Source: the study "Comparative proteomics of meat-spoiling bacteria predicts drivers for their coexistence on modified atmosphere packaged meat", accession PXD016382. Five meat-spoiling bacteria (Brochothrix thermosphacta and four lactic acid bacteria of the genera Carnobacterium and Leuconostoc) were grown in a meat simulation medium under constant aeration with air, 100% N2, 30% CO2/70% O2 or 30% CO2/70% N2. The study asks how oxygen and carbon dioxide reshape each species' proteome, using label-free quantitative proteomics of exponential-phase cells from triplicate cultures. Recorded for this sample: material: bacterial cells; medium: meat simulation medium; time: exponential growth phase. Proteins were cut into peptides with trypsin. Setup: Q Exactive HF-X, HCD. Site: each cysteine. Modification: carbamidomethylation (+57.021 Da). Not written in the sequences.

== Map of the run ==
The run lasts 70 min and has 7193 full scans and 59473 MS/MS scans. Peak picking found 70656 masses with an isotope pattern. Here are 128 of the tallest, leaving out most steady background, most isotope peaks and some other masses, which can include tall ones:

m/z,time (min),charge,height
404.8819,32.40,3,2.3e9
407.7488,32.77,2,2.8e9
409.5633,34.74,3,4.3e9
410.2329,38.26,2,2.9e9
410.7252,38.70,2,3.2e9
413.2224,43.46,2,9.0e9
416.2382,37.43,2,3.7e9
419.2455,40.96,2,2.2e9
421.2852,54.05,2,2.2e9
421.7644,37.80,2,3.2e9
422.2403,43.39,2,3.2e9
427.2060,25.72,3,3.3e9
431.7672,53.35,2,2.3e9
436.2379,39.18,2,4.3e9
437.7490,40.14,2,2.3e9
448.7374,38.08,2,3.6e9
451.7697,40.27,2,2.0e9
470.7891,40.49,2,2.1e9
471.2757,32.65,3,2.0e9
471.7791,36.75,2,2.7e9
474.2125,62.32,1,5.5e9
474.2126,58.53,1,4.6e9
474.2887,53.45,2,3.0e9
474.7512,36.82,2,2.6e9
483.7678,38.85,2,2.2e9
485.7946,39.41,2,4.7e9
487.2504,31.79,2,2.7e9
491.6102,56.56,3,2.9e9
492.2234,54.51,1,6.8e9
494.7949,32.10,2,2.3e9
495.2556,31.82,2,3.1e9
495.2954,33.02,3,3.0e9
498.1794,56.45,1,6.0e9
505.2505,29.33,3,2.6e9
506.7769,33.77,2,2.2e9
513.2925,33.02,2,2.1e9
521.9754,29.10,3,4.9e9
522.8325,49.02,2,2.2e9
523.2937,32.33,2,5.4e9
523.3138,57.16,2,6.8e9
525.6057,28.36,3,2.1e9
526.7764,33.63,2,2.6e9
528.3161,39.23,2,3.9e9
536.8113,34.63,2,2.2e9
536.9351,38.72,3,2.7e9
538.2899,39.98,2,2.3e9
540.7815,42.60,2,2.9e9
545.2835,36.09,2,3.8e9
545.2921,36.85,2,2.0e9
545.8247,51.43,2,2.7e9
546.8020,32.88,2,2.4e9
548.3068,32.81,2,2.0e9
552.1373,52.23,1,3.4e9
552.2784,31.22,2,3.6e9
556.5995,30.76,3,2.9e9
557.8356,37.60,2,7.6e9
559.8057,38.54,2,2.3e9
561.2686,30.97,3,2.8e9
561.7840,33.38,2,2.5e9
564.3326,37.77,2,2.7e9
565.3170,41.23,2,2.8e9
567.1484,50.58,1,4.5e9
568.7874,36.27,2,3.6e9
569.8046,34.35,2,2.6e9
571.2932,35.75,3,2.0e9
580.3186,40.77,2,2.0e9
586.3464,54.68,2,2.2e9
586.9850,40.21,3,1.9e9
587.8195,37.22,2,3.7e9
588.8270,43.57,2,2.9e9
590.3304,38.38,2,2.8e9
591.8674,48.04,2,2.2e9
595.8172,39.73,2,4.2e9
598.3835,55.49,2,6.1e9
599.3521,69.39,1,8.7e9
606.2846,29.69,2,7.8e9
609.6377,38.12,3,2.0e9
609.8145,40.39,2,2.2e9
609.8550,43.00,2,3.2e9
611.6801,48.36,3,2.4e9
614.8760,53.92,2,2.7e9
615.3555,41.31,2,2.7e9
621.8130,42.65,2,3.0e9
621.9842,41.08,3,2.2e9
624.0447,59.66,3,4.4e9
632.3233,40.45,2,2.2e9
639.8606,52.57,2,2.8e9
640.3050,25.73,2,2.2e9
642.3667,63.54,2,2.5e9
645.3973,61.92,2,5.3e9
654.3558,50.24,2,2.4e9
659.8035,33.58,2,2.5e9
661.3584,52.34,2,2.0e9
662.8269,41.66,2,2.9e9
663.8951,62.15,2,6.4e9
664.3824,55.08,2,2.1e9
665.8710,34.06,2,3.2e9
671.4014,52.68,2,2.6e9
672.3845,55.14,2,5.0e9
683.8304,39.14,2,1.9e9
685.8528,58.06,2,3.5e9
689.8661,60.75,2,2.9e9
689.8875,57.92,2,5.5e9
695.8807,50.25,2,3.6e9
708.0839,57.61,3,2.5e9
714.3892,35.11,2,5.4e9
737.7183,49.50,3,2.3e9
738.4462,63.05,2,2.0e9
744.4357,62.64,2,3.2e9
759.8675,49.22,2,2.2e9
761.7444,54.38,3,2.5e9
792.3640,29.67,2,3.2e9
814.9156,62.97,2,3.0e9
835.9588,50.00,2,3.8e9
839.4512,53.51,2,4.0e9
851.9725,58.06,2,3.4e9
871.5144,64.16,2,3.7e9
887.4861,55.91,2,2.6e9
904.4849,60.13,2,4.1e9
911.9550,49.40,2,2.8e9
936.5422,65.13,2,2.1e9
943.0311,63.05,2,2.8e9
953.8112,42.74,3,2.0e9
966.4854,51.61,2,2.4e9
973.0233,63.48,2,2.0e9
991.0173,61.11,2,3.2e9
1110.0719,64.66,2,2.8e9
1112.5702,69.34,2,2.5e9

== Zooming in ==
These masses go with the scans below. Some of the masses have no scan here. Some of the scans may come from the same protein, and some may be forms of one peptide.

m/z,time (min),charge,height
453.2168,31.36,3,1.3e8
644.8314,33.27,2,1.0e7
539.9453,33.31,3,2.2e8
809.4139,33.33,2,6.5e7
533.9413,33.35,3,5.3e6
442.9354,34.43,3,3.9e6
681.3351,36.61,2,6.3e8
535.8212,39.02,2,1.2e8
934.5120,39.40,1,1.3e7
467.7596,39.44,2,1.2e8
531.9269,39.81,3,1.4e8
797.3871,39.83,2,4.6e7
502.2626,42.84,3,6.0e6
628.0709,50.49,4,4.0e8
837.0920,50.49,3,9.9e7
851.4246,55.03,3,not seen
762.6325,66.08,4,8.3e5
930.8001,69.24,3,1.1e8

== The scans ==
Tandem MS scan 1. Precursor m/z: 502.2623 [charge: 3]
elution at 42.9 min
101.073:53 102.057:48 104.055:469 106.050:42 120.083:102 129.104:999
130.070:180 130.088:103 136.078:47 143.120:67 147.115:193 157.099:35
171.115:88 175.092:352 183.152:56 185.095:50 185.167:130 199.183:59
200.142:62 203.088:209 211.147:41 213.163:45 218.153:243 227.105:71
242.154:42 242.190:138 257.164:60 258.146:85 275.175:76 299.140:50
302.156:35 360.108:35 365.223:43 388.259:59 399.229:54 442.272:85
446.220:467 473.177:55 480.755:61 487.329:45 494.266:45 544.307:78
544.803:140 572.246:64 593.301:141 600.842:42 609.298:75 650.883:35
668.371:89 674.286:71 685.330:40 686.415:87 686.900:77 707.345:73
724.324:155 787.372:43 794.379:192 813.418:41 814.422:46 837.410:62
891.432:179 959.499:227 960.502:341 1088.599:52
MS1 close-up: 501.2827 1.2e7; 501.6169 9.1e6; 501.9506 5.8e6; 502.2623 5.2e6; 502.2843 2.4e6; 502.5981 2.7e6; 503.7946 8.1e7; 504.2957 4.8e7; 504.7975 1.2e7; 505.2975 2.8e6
Peptide call: AKELPELDDEFAK - firm
Fragment matches: imm E (102.06) | imm F (120.08) | y1-H2O (129.10) | y1-NH3 (130.09) | y1 (147.12) | b2 (200.14) | y2 (218.15) | y3 (365.22) | b4 (442.27) | y4 (494.27) | y5 (609.30) | b6 (668.37) | y6 (724.32) | y7 (837.41)

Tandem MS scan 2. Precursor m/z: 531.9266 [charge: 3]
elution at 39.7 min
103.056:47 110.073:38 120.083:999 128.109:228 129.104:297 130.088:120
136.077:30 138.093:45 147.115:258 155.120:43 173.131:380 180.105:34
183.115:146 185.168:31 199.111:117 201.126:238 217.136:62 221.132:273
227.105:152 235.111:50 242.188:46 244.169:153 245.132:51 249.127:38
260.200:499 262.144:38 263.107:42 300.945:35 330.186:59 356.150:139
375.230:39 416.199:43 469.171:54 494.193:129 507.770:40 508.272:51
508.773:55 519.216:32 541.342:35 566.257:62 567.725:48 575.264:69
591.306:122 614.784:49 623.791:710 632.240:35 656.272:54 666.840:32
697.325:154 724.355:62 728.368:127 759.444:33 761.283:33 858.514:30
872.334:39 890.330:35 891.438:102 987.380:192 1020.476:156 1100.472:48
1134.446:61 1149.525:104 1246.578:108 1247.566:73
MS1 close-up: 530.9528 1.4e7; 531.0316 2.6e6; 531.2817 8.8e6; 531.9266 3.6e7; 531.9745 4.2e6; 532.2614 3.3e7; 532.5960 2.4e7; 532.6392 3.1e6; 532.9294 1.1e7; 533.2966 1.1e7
Peptide call: VTFPEEYHSEDLK - firm
Fragment matches: imm H (110.07) | imm F (120.08) | y1-H2O (129.10) | y1-NH3 (130.09) | imm Y (136.08) | y1 (147.12) | a2 (173.13) | b2-H2O (183.12) | int PE-CO (199.11) | b2 (201.13) | int FP-CO (217.14) | int TF-CO (221.13) | int PE (227.11) | y2-H2O (242.19) | int FP (245.13) | int TF (249.13) | y2 (260.20) | b3-H2O (330.19) | int PEE (356.15) | y3 (375.23) | y10³⁺ (416.20) | int HSED (469.17) | int PEEY (519.22) | y9-H2O²⁺ (566.26) | y9²⁺ (575.26) | y5 (591.31) | y10-H2O²⁺ (614.78) | y10²⁺ (623.79) | int PEEYH (656.27) | y11²⁺ (697.33) | y6 (728.37) | y7 (891.44) | y8 (1020.48) | y9 (1149.53) | y10 (1246.58)

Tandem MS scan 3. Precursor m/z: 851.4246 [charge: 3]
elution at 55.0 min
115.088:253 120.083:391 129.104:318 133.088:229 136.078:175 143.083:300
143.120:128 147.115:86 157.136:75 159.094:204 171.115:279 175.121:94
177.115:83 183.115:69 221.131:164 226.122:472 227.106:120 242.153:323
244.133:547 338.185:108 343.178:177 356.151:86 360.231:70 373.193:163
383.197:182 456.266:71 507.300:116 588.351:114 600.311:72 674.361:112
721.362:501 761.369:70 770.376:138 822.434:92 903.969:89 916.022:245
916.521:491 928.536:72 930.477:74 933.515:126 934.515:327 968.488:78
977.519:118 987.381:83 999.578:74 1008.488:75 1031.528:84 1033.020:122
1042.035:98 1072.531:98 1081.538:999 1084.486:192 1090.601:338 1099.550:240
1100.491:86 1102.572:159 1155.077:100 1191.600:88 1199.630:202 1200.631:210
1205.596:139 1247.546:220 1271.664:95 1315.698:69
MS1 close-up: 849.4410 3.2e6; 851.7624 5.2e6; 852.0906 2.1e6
Peptide call: [+43.0058]-VTFPEEYHSEDLKGAEAVFNVK - good
Fragment matches: a1 (115.09) | imm F (120.08) | y1-H2O (129.10) | imm Y (136.08) | b1 (143.08) | y1 (147.12) | b2-H2O (226.12) | b2 (244.13) | int PEE (356.15) | y3 (360.23) | b3-H2O (373.19) | y4 (507.30) | y11²⁺ (588.35) | y19³⁺ (721.36) | y15²⁺ (822.43) | y16²⁺ (903.97) | y9 (934.52) | y17²⁺ (968.49) | y18²⁺ (1033.02) | y19-H2O²⁺ (1072.53) | y19²⁺ (1081.54) | y20²⁺ (1155.08) | y21²⁺ (1205.60)

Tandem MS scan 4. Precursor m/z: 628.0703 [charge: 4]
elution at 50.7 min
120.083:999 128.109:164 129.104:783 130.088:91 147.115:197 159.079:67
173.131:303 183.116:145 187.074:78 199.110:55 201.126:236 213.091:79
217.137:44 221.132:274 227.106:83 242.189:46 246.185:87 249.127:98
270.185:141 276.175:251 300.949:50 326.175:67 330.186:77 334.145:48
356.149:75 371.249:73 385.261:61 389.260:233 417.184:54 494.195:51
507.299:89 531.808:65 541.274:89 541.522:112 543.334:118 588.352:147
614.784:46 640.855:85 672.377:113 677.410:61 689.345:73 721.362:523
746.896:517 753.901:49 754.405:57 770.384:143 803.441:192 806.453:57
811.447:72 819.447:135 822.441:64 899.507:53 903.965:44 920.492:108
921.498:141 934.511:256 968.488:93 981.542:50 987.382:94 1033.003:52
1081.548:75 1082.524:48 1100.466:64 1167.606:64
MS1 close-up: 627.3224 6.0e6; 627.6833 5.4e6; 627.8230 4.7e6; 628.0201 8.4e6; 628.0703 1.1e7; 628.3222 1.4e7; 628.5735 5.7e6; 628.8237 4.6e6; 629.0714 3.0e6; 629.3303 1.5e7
Compared with scan 3, the neutral mass is about 43.00 Da lighter. Recurring here: that scan's y9, y11²⁺, y15²⁺, y16²⁺, y17²⁺, y18²⁺, y19²⁺ and y19³⁺. Moved by the same mass: scan 3's b2 to 201.13.
Peptide call: VTFPEEYHSEDLKGAEAVFNVK - firm
Fragment matches: imm F (120.08) | y1-H2O (129.10) | y1-NH3 (130.09) | y1 (147.12) | a2 (173.13) | b2-H2O (183.12) | int PE-CO (199.11) | b2 (201.13) | int TF-CO (221.13) | int PE (227.11) | int LK (242.19) | y2 (246.19) | int TF (249.13) | b3-H2O (330.19) | int PEE (356.15) | y4 (507.30) | y10²⁺ (531.81) | y19⁴⁺ (541.27) | y19⁴⁺ 13C (541.52) | y11²⁺ (588.35) | y6 (677.41) | y19³⁺ (721.36) | y14²⁺ (753.90) | y14²⁺ 13C (754.41) | y20³⁺ (770.38) | y7 (806.45) | y15²⁺ (822.44) | y16²⁺ (903.97) | y9 (934.51) | y17²⁺ (968.49) | y18²⁺ (1033.00) | y19²⁺ (1081.55)

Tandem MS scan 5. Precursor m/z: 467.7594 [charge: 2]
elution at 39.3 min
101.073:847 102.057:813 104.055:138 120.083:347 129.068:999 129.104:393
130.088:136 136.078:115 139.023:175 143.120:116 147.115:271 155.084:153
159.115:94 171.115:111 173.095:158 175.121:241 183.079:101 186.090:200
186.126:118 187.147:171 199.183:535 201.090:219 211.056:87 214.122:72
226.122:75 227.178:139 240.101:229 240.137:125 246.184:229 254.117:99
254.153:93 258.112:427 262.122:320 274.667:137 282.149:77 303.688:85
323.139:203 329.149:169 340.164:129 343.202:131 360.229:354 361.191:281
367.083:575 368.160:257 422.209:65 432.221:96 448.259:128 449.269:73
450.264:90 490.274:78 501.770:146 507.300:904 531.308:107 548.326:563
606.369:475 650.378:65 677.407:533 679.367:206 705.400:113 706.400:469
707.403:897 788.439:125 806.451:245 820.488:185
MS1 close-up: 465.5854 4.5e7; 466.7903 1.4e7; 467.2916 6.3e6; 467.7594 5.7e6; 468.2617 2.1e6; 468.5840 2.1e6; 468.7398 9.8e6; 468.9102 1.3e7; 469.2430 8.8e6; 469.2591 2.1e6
Compared with scan 4, this peptide measures about 1574.75 Da lighter. The peaks in common include scan 4's y1, y2, y4, y6 and y7.
Peptide call: GAEAVFNVK - firm
Fragment matches: a2 (101.07) | imm E (102.06) | imm F (120.08) | b2 (129.07) | y1-H2O (129.10) | y1-NH3 (130.09) | int AV-CO (143.12) | y1 (147.12) | int AV (171.12) | int AE-CO (173.10) | int AE-H2O (183.08) | int NV-CO (186.13) | int AE (201.09) | int NV (214.12) | b3-H2O (240.10) | y2 (246.18) | y4²⁺ (254.15) | b3 (258.11) | int FN (262.12) | y5²⁺ (303.69) | b4 (329.15) | y3-NH3 (343.20) | y3 (360.23) | int VFN (361.19) | y4-NH3 (490.27) | y4 (507.30) | y5 (606.37) | y6 (677.41) | y7-H2O (788.44) | y7 (806.45)

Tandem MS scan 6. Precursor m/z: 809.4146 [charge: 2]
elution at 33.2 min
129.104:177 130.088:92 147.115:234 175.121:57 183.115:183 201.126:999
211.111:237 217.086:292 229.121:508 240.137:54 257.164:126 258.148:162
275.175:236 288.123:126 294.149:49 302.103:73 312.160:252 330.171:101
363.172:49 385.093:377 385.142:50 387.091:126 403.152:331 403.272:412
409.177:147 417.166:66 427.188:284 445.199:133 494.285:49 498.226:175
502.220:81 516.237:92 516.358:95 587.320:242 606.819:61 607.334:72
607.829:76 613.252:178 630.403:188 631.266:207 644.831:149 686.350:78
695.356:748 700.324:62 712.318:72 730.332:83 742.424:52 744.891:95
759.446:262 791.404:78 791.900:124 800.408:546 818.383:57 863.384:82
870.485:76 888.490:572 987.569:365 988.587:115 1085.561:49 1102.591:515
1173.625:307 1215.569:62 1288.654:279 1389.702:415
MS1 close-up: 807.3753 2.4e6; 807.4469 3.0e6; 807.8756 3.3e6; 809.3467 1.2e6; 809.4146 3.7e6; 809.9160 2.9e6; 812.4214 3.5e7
Peptide call: EVTDADVEENIKQK - firm
Fragment matches: y1-H2O (129.10) | y1-NH3 (130.09) | y1 (147.12) | a2 (201.13) | b2-H2O (211.11) | int TD (217.09) | b2 (229.12) | y2-H2O (257.16) | y2-NH3 (258.15) | y2 (275.18) | int TDA (288.12) | int DAD (302.10) | b3-H2O (312.16) | b3 (330.17) | int TDAD (403.15) | y3 (403.27) | b4-H2O (427.19) | b4 (445.20) | y8²⁺ (494.29) | b5-H2O (498.23) | b5 (516.24) | y4 (516.36) | y10²⁺ (587.32) | b6-H2O (613.25) | y5 (630.40) | b6 (631.27) | y11²⁺ (644.83) | y12-H2O²⁺ (686.35) | y12²⁺ (695.36) | b7-H2O (712.32) | b7 (730.33) | y6-NH3 (742.42) | y13²⁺ (744.89) | y6 (759.45) | precursor-H2O²⁺ (800.41) | y7-H2O (870.49) | y7 (888.49) | y8 (987.57) | y9-NH3 (1085.56) | y9 (1102.59) | y10 (1173.63) | y11 (1288.65) | y12 (1389.70)

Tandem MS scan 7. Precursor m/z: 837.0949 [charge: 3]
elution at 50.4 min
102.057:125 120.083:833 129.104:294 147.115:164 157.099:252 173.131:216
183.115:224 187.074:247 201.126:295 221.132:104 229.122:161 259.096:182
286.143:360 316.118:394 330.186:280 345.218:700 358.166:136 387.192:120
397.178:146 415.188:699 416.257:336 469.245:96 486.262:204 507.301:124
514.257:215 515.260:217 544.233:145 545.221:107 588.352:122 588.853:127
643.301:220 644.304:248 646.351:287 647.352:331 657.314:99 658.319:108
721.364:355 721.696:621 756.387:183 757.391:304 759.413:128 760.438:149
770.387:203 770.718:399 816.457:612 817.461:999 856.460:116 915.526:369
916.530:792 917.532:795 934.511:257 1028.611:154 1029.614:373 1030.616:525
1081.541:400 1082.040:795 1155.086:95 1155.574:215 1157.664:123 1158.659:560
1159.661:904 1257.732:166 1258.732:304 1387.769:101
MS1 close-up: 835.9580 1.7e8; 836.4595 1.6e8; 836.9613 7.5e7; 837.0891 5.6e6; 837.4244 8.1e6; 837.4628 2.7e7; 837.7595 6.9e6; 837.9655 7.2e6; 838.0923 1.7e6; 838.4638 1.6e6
The same neutral mass as scan 4, in a different charge state and at about the same time. Shared peaks include that scan's b2, y1, y4, y9, y11²⁺, y19²⁺, y19³⁺ and y20³⁺.
Peptide call: VTFPEEYHSEDLKGAEAVFNVK - good
Fragment matches: imm E (102.06) | imm F (120.08) | y1-H2O (129.10) | y1 (147.12) | a2 (173.13) | b2-H2O (183.12) | b2 (201.13) | b3-H2O (330.19) | y4 (507.30) | y11²⁺ (588.35) | y11²⁺ 13C (588.85) | y19³⁺ (721.36) | y19³⁺ 13C (721.70) | y20³⁺ (770.39) | y20³⁺ 13C (770.72) | y9 (934.51) | y19²⁺ (1081.54) | y19²⁺ 13C (1082.04) | y11-NH3 (1158.66)
Probably mixed in: VGEEVEIVGITEAPTK, 2+, precursor 835.96. Ions: b2 (157.10) | b3 (286.14) | y3 (345.22) | b4 (415.19) | y4 (416.26) | b5 (514.26) | b6 (643.30) | y6 (646.35) | b7 (756.39) | y8 (816.46) | y9 (915.53) | y10 (1028.61) | y11 (1157.66)

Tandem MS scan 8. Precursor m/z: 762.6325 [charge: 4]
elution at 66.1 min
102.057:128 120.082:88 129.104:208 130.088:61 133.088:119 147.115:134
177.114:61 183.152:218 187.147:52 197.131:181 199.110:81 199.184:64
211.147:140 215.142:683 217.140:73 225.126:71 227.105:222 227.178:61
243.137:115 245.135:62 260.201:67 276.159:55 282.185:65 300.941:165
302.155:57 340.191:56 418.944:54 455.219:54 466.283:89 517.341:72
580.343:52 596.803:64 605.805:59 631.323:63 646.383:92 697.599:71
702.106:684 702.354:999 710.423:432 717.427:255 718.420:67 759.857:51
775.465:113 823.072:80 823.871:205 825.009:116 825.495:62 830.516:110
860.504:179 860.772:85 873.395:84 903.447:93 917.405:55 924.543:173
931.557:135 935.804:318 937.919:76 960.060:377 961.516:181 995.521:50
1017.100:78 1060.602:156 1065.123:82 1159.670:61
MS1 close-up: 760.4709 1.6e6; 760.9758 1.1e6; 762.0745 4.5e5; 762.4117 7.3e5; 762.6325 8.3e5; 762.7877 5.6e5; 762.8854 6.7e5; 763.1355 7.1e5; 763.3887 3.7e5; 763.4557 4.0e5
Peptide call: ELPELDDEFAKDIDEEVETLAELKEK - good
Fragment matches: a1 (102.06) | imm F (120.08) | y1-H2O (129.10) | y1-NH3 (130.09) | y1 (147.12) | a2 (215.14) | b2-H2O (225.13) | b2 (243.14) | y2 (276.16) | b3 (340.19) | int PELD (455.22) | y8²⁺ (466.28) | y4 (517.34) | y10²⁺ (580.34) | y5 (646.38) | y24⁴⁺ (702.11) | y24⁴⁺ 13C (702.35) | y6 (717.43) | y7 (830.52) | y23³⁺ (903.45) | y8 (931.56) | y24³⁺ (935.80) | y9 (1060.60) | y10 (1159.67)

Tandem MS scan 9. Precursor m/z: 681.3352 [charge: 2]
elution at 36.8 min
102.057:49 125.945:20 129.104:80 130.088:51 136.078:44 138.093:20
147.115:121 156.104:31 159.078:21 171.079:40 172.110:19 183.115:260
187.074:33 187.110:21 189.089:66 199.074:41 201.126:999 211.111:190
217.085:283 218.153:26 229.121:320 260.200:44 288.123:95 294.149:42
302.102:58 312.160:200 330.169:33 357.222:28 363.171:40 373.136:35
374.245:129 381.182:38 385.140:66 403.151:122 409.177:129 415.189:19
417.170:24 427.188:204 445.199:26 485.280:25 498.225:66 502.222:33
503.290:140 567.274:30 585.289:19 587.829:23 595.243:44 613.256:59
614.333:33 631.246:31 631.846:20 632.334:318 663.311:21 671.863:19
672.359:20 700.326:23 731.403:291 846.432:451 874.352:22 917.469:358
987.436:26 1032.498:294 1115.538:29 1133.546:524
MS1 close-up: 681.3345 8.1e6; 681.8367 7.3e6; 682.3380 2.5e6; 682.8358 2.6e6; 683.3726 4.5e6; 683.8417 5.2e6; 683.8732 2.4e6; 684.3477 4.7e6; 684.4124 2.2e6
Compared with scan 6, this peptide measures about 256.16 Da lighter. Recurring here: scan 6's b2, b3, b4 and y1. Shifted by that mass: that scan's y4 to 260.20 (y2 here), y5 to 374.25 (y3 here), y6 to 503.29 (y4 here), y7 to 632.33 (y5 here), y8 to 731.40 (y6 here).
Peptide call: EVTDADVEENIK - firm
Fragment matches: a1 (102.06) | y1-H2O (129.10) | y1-NH3 (130.09) | y1 (147.12) | int DA-CO (159.08) | int DA (187.07) | int TD-CO (189.09) | int TD-H2O (199.07) | a2 (201.13) | b2-H2O (211.11) | int TD (217.09) | b2 (229.12) | y2 (260.20) | int TDA (288.12) | int DAD (302.10) | b3-H2O (312.16) | b3 (330.17) | y3-NH3 (357.22) | y3 (374.25) | int TDAD (403.15) | int ADVE (415.19) | b4-H2O (427.19) | b4 (445.20) | y4-H2O (485.28) | b5-H2O (498.23) | y4 (503.29) | y10²⁺ (567.27) | b6-H2O (613.26) | y5 (632.33) | y6 (731.40) | y7 (846.43) | y8 (917.47) | y9 (1032.50) | y10-H2O (1115.54) | y10 (1133.55)

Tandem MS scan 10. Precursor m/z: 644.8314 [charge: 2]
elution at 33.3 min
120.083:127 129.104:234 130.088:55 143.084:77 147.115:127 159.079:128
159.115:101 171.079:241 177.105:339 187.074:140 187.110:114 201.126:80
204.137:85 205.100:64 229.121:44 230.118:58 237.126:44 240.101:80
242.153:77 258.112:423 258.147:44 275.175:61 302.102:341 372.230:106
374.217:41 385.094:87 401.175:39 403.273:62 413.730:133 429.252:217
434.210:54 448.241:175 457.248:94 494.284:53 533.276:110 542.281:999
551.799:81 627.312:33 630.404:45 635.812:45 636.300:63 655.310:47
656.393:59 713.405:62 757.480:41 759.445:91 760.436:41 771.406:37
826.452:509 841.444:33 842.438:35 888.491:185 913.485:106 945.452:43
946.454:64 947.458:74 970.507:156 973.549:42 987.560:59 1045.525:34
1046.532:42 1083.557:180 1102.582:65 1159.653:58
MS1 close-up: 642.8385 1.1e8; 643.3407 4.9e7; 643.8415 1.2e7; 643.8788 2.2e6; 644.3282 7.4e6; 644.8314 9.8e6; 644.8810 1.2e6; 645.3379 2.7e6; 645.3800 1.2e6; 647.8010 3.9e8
Compared with scan 6, the neutral mass is about 329.17 Da lighter. The peaks in common include scan 6's y2, y3, y5, y6, y7, y8, y8²⁺ and y9. Moved by the same mass: scan 6's b5 to 187.07 (b2 here), b6 to 302.10 (b3 here), b7 to 401.18 (b4 here).
Peptide call: DADVEENIKQK - firm
Fragment matches: y1-H2O (129.10) | y1-NH3 (130.09) | y1 (147.12) | a2 (159.08) | b2 (187.07) | y2-NH3 (258.15) | y2 (275.18) | b3 (302.10) | b4 (401.18) | y3 (403.27) | y8²⁺ (494.28) | y9²⁺ (551.80) | y5 (630.40) | y6 (759.45) | y7 (888.49) | y8 (987.56) | y9 (1102.58)

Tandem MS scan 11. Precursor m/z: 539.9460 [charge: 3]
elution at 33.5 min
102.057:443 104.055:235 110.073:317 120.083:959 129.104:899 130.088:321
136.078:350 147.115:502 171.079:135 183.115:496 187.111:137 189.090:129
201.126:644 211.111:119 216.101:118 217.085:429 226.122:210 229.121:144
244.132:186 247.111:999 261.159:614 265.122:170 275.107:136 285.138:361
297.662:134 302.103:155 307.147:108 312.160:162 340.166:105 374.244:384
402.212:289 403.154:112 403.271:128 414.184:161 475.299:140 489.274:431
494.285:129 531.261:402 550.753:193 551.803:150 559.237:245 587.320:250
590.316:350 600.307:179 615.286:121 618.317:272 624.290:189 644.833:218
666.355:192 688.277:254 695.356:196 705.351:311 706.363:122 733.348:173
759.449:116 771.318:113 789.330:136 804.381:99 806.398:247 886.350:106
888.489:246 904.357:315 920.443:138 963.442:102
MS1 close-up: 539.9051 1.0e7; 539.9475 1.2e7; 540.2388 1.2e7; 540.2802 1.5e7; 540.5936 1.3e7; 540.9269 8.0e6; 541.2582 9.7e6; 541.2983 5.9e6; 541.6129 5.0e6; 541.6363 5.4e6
Same neutral mass as scan 6, in a different charge state and at about the same time. The peaks in common include that scan's y1, y3, y6, y7, y8²⁺, y10²⁺, y11²⁺ and y12²⁺.
Peptide call: EVTDADVEENIKQK - firm
Fragment matches: a1 (102.06) | y1-H2O (129.10) | y1-NH3 (130.09) | y1 (147.12) | a2 (201.13) | b2-H2O (211.11) | b2 (229.12) | int DAD (302.10) | b3-H2O (312.16) | int TDAD (403.15) | y3 (403.27) | y8²⁺ (494.29) | y9²⁺ (551.80) | y10²⁺ (587.32) | y11²⁺ (644.83) | y12²⁺ (695.36) | y6 (759.45) | y7 (888.49)

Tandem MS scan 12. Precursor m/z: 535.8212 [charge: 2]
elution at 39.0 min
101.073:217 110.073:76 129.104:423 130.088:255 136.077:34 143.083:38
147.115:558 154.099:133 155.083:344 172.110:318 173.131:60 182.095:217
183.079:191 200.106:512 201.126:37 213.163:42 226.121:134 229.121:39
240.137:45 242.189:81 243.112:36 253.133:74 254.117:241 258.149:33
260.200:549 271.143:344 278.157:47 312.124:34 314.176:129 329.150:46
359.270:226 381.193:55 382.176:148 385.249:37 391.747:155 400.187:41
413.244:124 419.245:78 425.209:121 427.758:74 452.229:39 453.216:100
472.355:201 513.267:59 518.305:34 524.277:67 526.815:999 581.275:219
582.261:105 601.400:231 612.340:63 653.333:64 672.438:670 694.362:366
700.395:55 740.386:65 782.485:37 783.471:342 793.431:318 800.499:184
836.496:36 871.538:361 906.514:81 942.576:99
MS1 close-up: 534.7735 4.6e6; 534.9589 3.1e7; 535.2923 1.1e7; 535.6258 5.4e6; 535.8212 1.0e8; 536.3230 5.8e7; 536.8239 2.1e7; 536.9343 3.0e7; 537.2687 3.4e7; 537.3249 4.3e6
Peptide call: QAAQAELVLK - firm
Fragment matches: a1 (101.07) | y1-H2O (129.10) | y1-NH3 (130.09) | int AA (143.08) | y1 (147.12) | a2 (172.11) | b2-H2O (182.10) | b2-NH3 (183.08) | b2 (200.11) | int LV (213.16) | y2-H2O (242.19) | b3-H2O (253.13) | b3-NH3 (254.12) | y2 (260.20) | b3 (271.14) | int AEL (314.18) | int QAE (329.15) | y3 (359.27) | b4-H2O (381.19) | b4-NH3 (382.18) | y7-H2O²⁺ (391.75) | int AQAE (400.19) | int AELV (413.24) | y8-NH3²⁺ (427.76) | b5-H2O (452.23) | b5-NH3 (453.22) | y4 (472.36) | precursor-H2O²⁺ (526.82) | b6-H2O (581.28) | b6-NH3 (582.26) | y5 (601.40) | y6 (672.44) | b7-H2O (694.36) | y7-H2O (782.49) | y7-NH3 (783.47) | b8-H2O (793.43) | y7 (800.50) | y8 (871.54) | b9-H2O (906.51) | y9 (942.58)

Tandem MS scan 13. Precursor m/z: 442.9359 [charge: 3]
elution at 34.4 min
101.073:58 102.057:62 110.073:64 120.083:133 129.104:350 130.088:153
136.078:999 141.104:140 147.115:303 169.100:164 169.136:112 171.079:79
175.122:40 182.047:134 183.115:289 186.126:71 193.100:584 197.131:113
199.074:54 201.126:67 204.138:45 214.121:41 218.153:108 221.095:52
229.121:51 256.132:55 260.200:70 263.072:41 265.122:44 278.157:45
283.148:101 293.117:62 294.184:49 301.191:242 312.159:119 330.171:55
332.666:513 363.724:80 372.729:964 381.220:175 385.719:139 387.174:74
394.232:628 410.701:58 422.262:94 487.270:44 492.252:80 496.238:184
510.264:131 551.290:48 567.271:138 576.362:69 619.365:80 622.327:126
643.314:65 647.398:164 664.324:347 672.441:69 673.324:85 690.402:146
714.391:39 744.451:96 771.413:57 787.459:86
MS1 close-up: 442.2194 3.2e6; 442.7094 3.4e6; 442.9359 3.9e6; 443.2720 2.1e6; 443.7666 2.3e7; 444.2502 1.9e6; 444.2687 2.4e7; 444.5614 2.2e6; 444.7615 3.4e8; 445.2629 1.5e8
Peptide call: QKQAAQAELVLK - speculative
Fragment matches: a1 (101.07) | y1-NH3 (130.09) | y1 (147.12) | y2 (260.20) | b5-NH3 (510.26) | y6 (672.44)

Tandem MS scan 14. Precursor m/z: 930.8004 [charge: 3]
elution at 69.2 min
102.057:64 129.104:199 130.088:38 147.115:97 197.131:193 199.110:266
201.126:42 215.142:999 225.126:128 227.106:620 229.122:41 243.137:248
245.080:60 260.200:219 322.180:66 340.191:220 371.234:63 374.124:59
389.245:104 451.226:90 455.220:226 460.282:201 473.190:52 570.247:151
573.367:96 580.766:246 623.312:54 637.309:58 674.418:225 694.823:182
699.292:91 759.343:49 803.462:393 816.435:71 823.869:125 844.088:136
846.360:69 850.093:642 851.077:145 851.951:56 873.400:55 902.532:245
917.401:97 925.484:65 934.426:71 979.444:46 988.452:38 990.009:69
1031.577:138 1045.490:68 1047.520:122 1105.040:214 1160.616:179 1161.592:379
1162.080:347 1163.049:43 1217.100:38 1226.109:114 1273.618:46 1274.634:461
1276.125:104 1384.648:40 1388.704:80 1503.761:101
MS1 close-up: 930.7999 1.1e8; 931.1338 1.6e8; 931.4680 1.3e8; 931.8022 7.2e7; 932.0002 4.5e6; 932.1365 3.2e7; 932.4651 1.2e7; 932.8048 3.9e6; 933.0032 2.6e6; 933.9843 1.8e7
Compared with scan 8, this peptide measures about 257.12 Da lighter. The peaks in common include that scan's b2, b3 and y1. Shifted by that mass, divided by the ion's charge: that scan's y9 to 803.46 (y7 here), y10 to 902.53 (y8 here), y24³⁺ to 850.09 (y22³⁺ here).
Peptide call: ELPELDDEFAKDIDEEVETLAELK - firm
Fragment matches: a1 (102.06) | y1-H2O (129.10) | y1-NH3 (130.09) | y1 (147.12) | int PE-CO (199.11) | int LD-CO (201.13) | a2 (215.14) | b2-H2O (225.13) | int PE (227.11) | int LD (229.12) | b2 (243.14) | int DE (245.08) | y2 (260.20) | b3-H2O (322.18) | b3 (340.19) | y3-H2O (371.23) | int DEE (374.12) | y3 (389.25) | b4-H2O (451.23) | int PELD (455.22) | y4 (460.28) | int PELDD (570.25) | y5 (573.37) | y6 (674.42) | int PELDDE (699.29) | y7 (803.46) | y14²⁺ (816.44) | y22³⁺ (850.09) | y15²⁺ (851.95) | y8 (902.53) | y16²⁺ (925.48) | y17²⁺ (990.01) | y9 (1031.58) | y18²⁺ (1047.52) | y19²⁺ (1105.04) | y10 (1160.62) | y21-H2O²⁺ (1217.10) | y21²⁺ (1226.11) | y22²⁺ (1274.63) | b12-H2O (1384.65) | y13 (1503.76)

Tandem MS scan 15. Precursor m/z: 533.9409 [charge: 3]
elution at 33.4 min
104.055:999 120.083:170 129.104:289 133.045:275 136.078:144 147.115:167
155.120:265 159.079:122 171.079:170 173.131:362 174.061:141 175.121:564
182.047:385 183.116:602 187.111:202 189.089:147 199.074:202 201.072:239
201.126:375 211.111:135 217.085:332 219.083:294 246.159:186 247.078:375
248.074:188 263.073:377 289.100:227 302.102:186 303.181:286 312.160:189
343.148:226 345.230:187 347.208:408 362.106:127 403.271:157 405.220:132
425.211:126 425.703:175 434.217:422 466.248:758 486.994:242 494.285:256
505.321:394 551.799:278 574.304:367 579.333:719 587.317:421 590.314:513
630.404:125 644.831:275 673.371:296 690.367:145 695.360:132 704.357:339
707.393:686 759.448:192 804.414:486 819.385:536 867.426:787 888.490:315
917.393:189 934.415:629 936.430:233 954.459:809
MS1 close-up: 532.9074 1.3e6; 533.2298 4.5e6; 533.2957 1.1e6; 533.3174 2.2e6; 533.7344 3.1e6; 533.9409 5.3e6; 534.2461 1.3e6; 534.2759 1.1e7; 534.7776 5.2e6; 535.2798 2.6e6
Compared with scan 6, the neutral mass is about 18.01 Da lighter. Recurring here: scan 6's y3, y5, y6, y7, y8²⁺, y10²⁺, y11²⁺ and y12²⁺. Shifted by that mass: scan 6's b2 to 211.11, b3 to 312.16.
Peptide call: [-18.0106]-EVTDADVEENIKQK - fair
Fragment matches: y1-H2O (129.10) | y1 (147.12) | a2 (183.12) | b2 (211.11) | b3 (312.16) | y3 (403.27) | y8²⁺ (494.29) | y9²⁺ (551.80) | y10²⁺ (587.32) | y5 (630.40) | y11²⁺ (644.83) | y12²⁺ (695.36) | y6 (759.45) | y7 (888.49)

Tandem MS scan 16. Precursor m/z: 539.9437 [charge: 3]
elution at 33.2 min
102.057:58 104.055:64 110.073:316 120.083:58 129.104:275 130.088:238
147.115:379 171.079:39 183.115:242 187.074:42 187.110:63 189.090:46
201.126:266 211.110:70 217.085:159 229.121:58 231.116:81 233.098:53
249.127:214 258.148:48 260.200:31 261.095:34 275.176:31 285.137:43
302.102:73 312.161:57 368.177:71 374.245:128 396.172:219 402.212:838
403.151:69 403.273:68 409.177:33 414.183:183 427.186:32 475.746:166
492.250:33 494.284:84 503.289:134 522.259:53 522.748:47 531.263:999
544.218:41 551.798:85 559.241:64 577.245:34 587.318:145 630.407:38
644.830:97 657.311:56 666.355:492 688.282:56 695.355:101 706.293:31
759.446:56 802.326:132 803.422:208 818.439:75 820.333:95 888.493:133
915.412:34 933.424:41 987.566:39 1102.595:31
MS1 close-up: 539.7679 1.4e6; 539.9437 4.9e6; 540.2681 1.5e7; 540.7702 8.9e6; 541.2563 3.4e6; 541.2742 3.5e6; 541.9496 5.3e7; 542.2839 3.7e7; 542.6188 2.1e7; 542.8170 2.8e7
The same neutral mass as scan 6, at another charge and at about the same time. Recurring here: scan 6's y6, y7, y8, y8²⁺, y9, y10²⁺, y11²⁺ and y12²⁺.
Peptide call: EVTDADVEENIKQK - firm
Fragment matches: a1 (102.06) | y1-H2O (129.10) | y1-NH3 (130.09) | y1 (147.12) | a2 (201.13) | b2-H2O (211.11) | b2 (229.12) | y2-NH3 (258.15) | y2 (275.18) | int DAD (302.10) | b3-H2O (312.16) | int TDAD (403.15) | y3 (403.27) | b4-H2O (427.19) | y8²⁺ (494.28) | y9²⁺ (551.80) | y10²⁺ (587.32) | y5 (630.41) | y11²⁺ (644.83) | y12²⁺ (695.36) | y6 (759.45) | y7 (888.49) | y8 (987.57) | y9 (1102.60)
Probably mixed in: EFHYEGGIK, 2+, precursor 540.27. Ions: y2 (260.20) | y4 (374.25) | b3 (414.18) | y5 (503.29) | b4 (577.25) | y6 (666.36) | b5 (706.29) | y7 (803.42) | b7 (820.33) | b8 (933.42)

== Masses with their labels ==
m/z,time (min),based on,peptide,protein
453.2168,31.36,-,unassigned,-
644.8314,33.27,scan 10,DADVEENIKQK,tig
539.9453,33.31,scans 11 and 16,EVTDADVEENIKQK,tig
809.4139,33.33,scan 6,EVTDADVEENIKQK,tig
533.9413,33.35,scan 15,[-18.0106]-EVTDADVEENIKQK (uncertain),"tig, if the peptide is right"
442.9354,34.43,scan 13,QKQAAQAELVLK (only a guess),"tig, if the peptide is right"
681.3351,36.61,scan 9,EVTDADVEENIK,tig
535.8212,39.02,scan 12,QAAQAELVLK,tig
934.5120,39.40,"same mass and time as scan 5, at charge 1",GAEAVFNVK,tig
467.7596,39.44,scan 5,GAEAVFNVK,tig
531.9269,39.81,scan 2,VTFPEEYHSEDLK,tig
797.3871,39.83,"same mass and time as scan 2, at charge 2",VTFPEEYHSEDLK,tig
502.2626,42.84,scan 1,AKELPELDDEFAK,tig
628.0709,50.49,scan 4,VTFPEEYHSEDLKGAEAVFNVK,tig
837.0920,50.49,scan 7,VTFPEEYHSEDLKGAEAVFNVK,tig
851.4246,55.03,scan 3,[+43.0058]-VTFPEEYHSEDLKGAEAVFNVK,tig
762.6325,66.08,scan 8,ELPELDDEFAKDIDEEVETLAELKEK,tig
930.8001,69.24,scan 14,ELPELDDEFAKDIDEEVETLAELK,tig

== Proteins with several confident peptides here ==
- Scans 1, 2, 3, 4, 5, 6, 7, 8, 9, 10, 11, 12, 14 and 16: 10 peptides of Trigger factor (tig, A0A4R9CHU2). These scans cover residues 132-155, 216-237 and 243-270 of its 426 residues. Scans 13 and 15 may belong here too.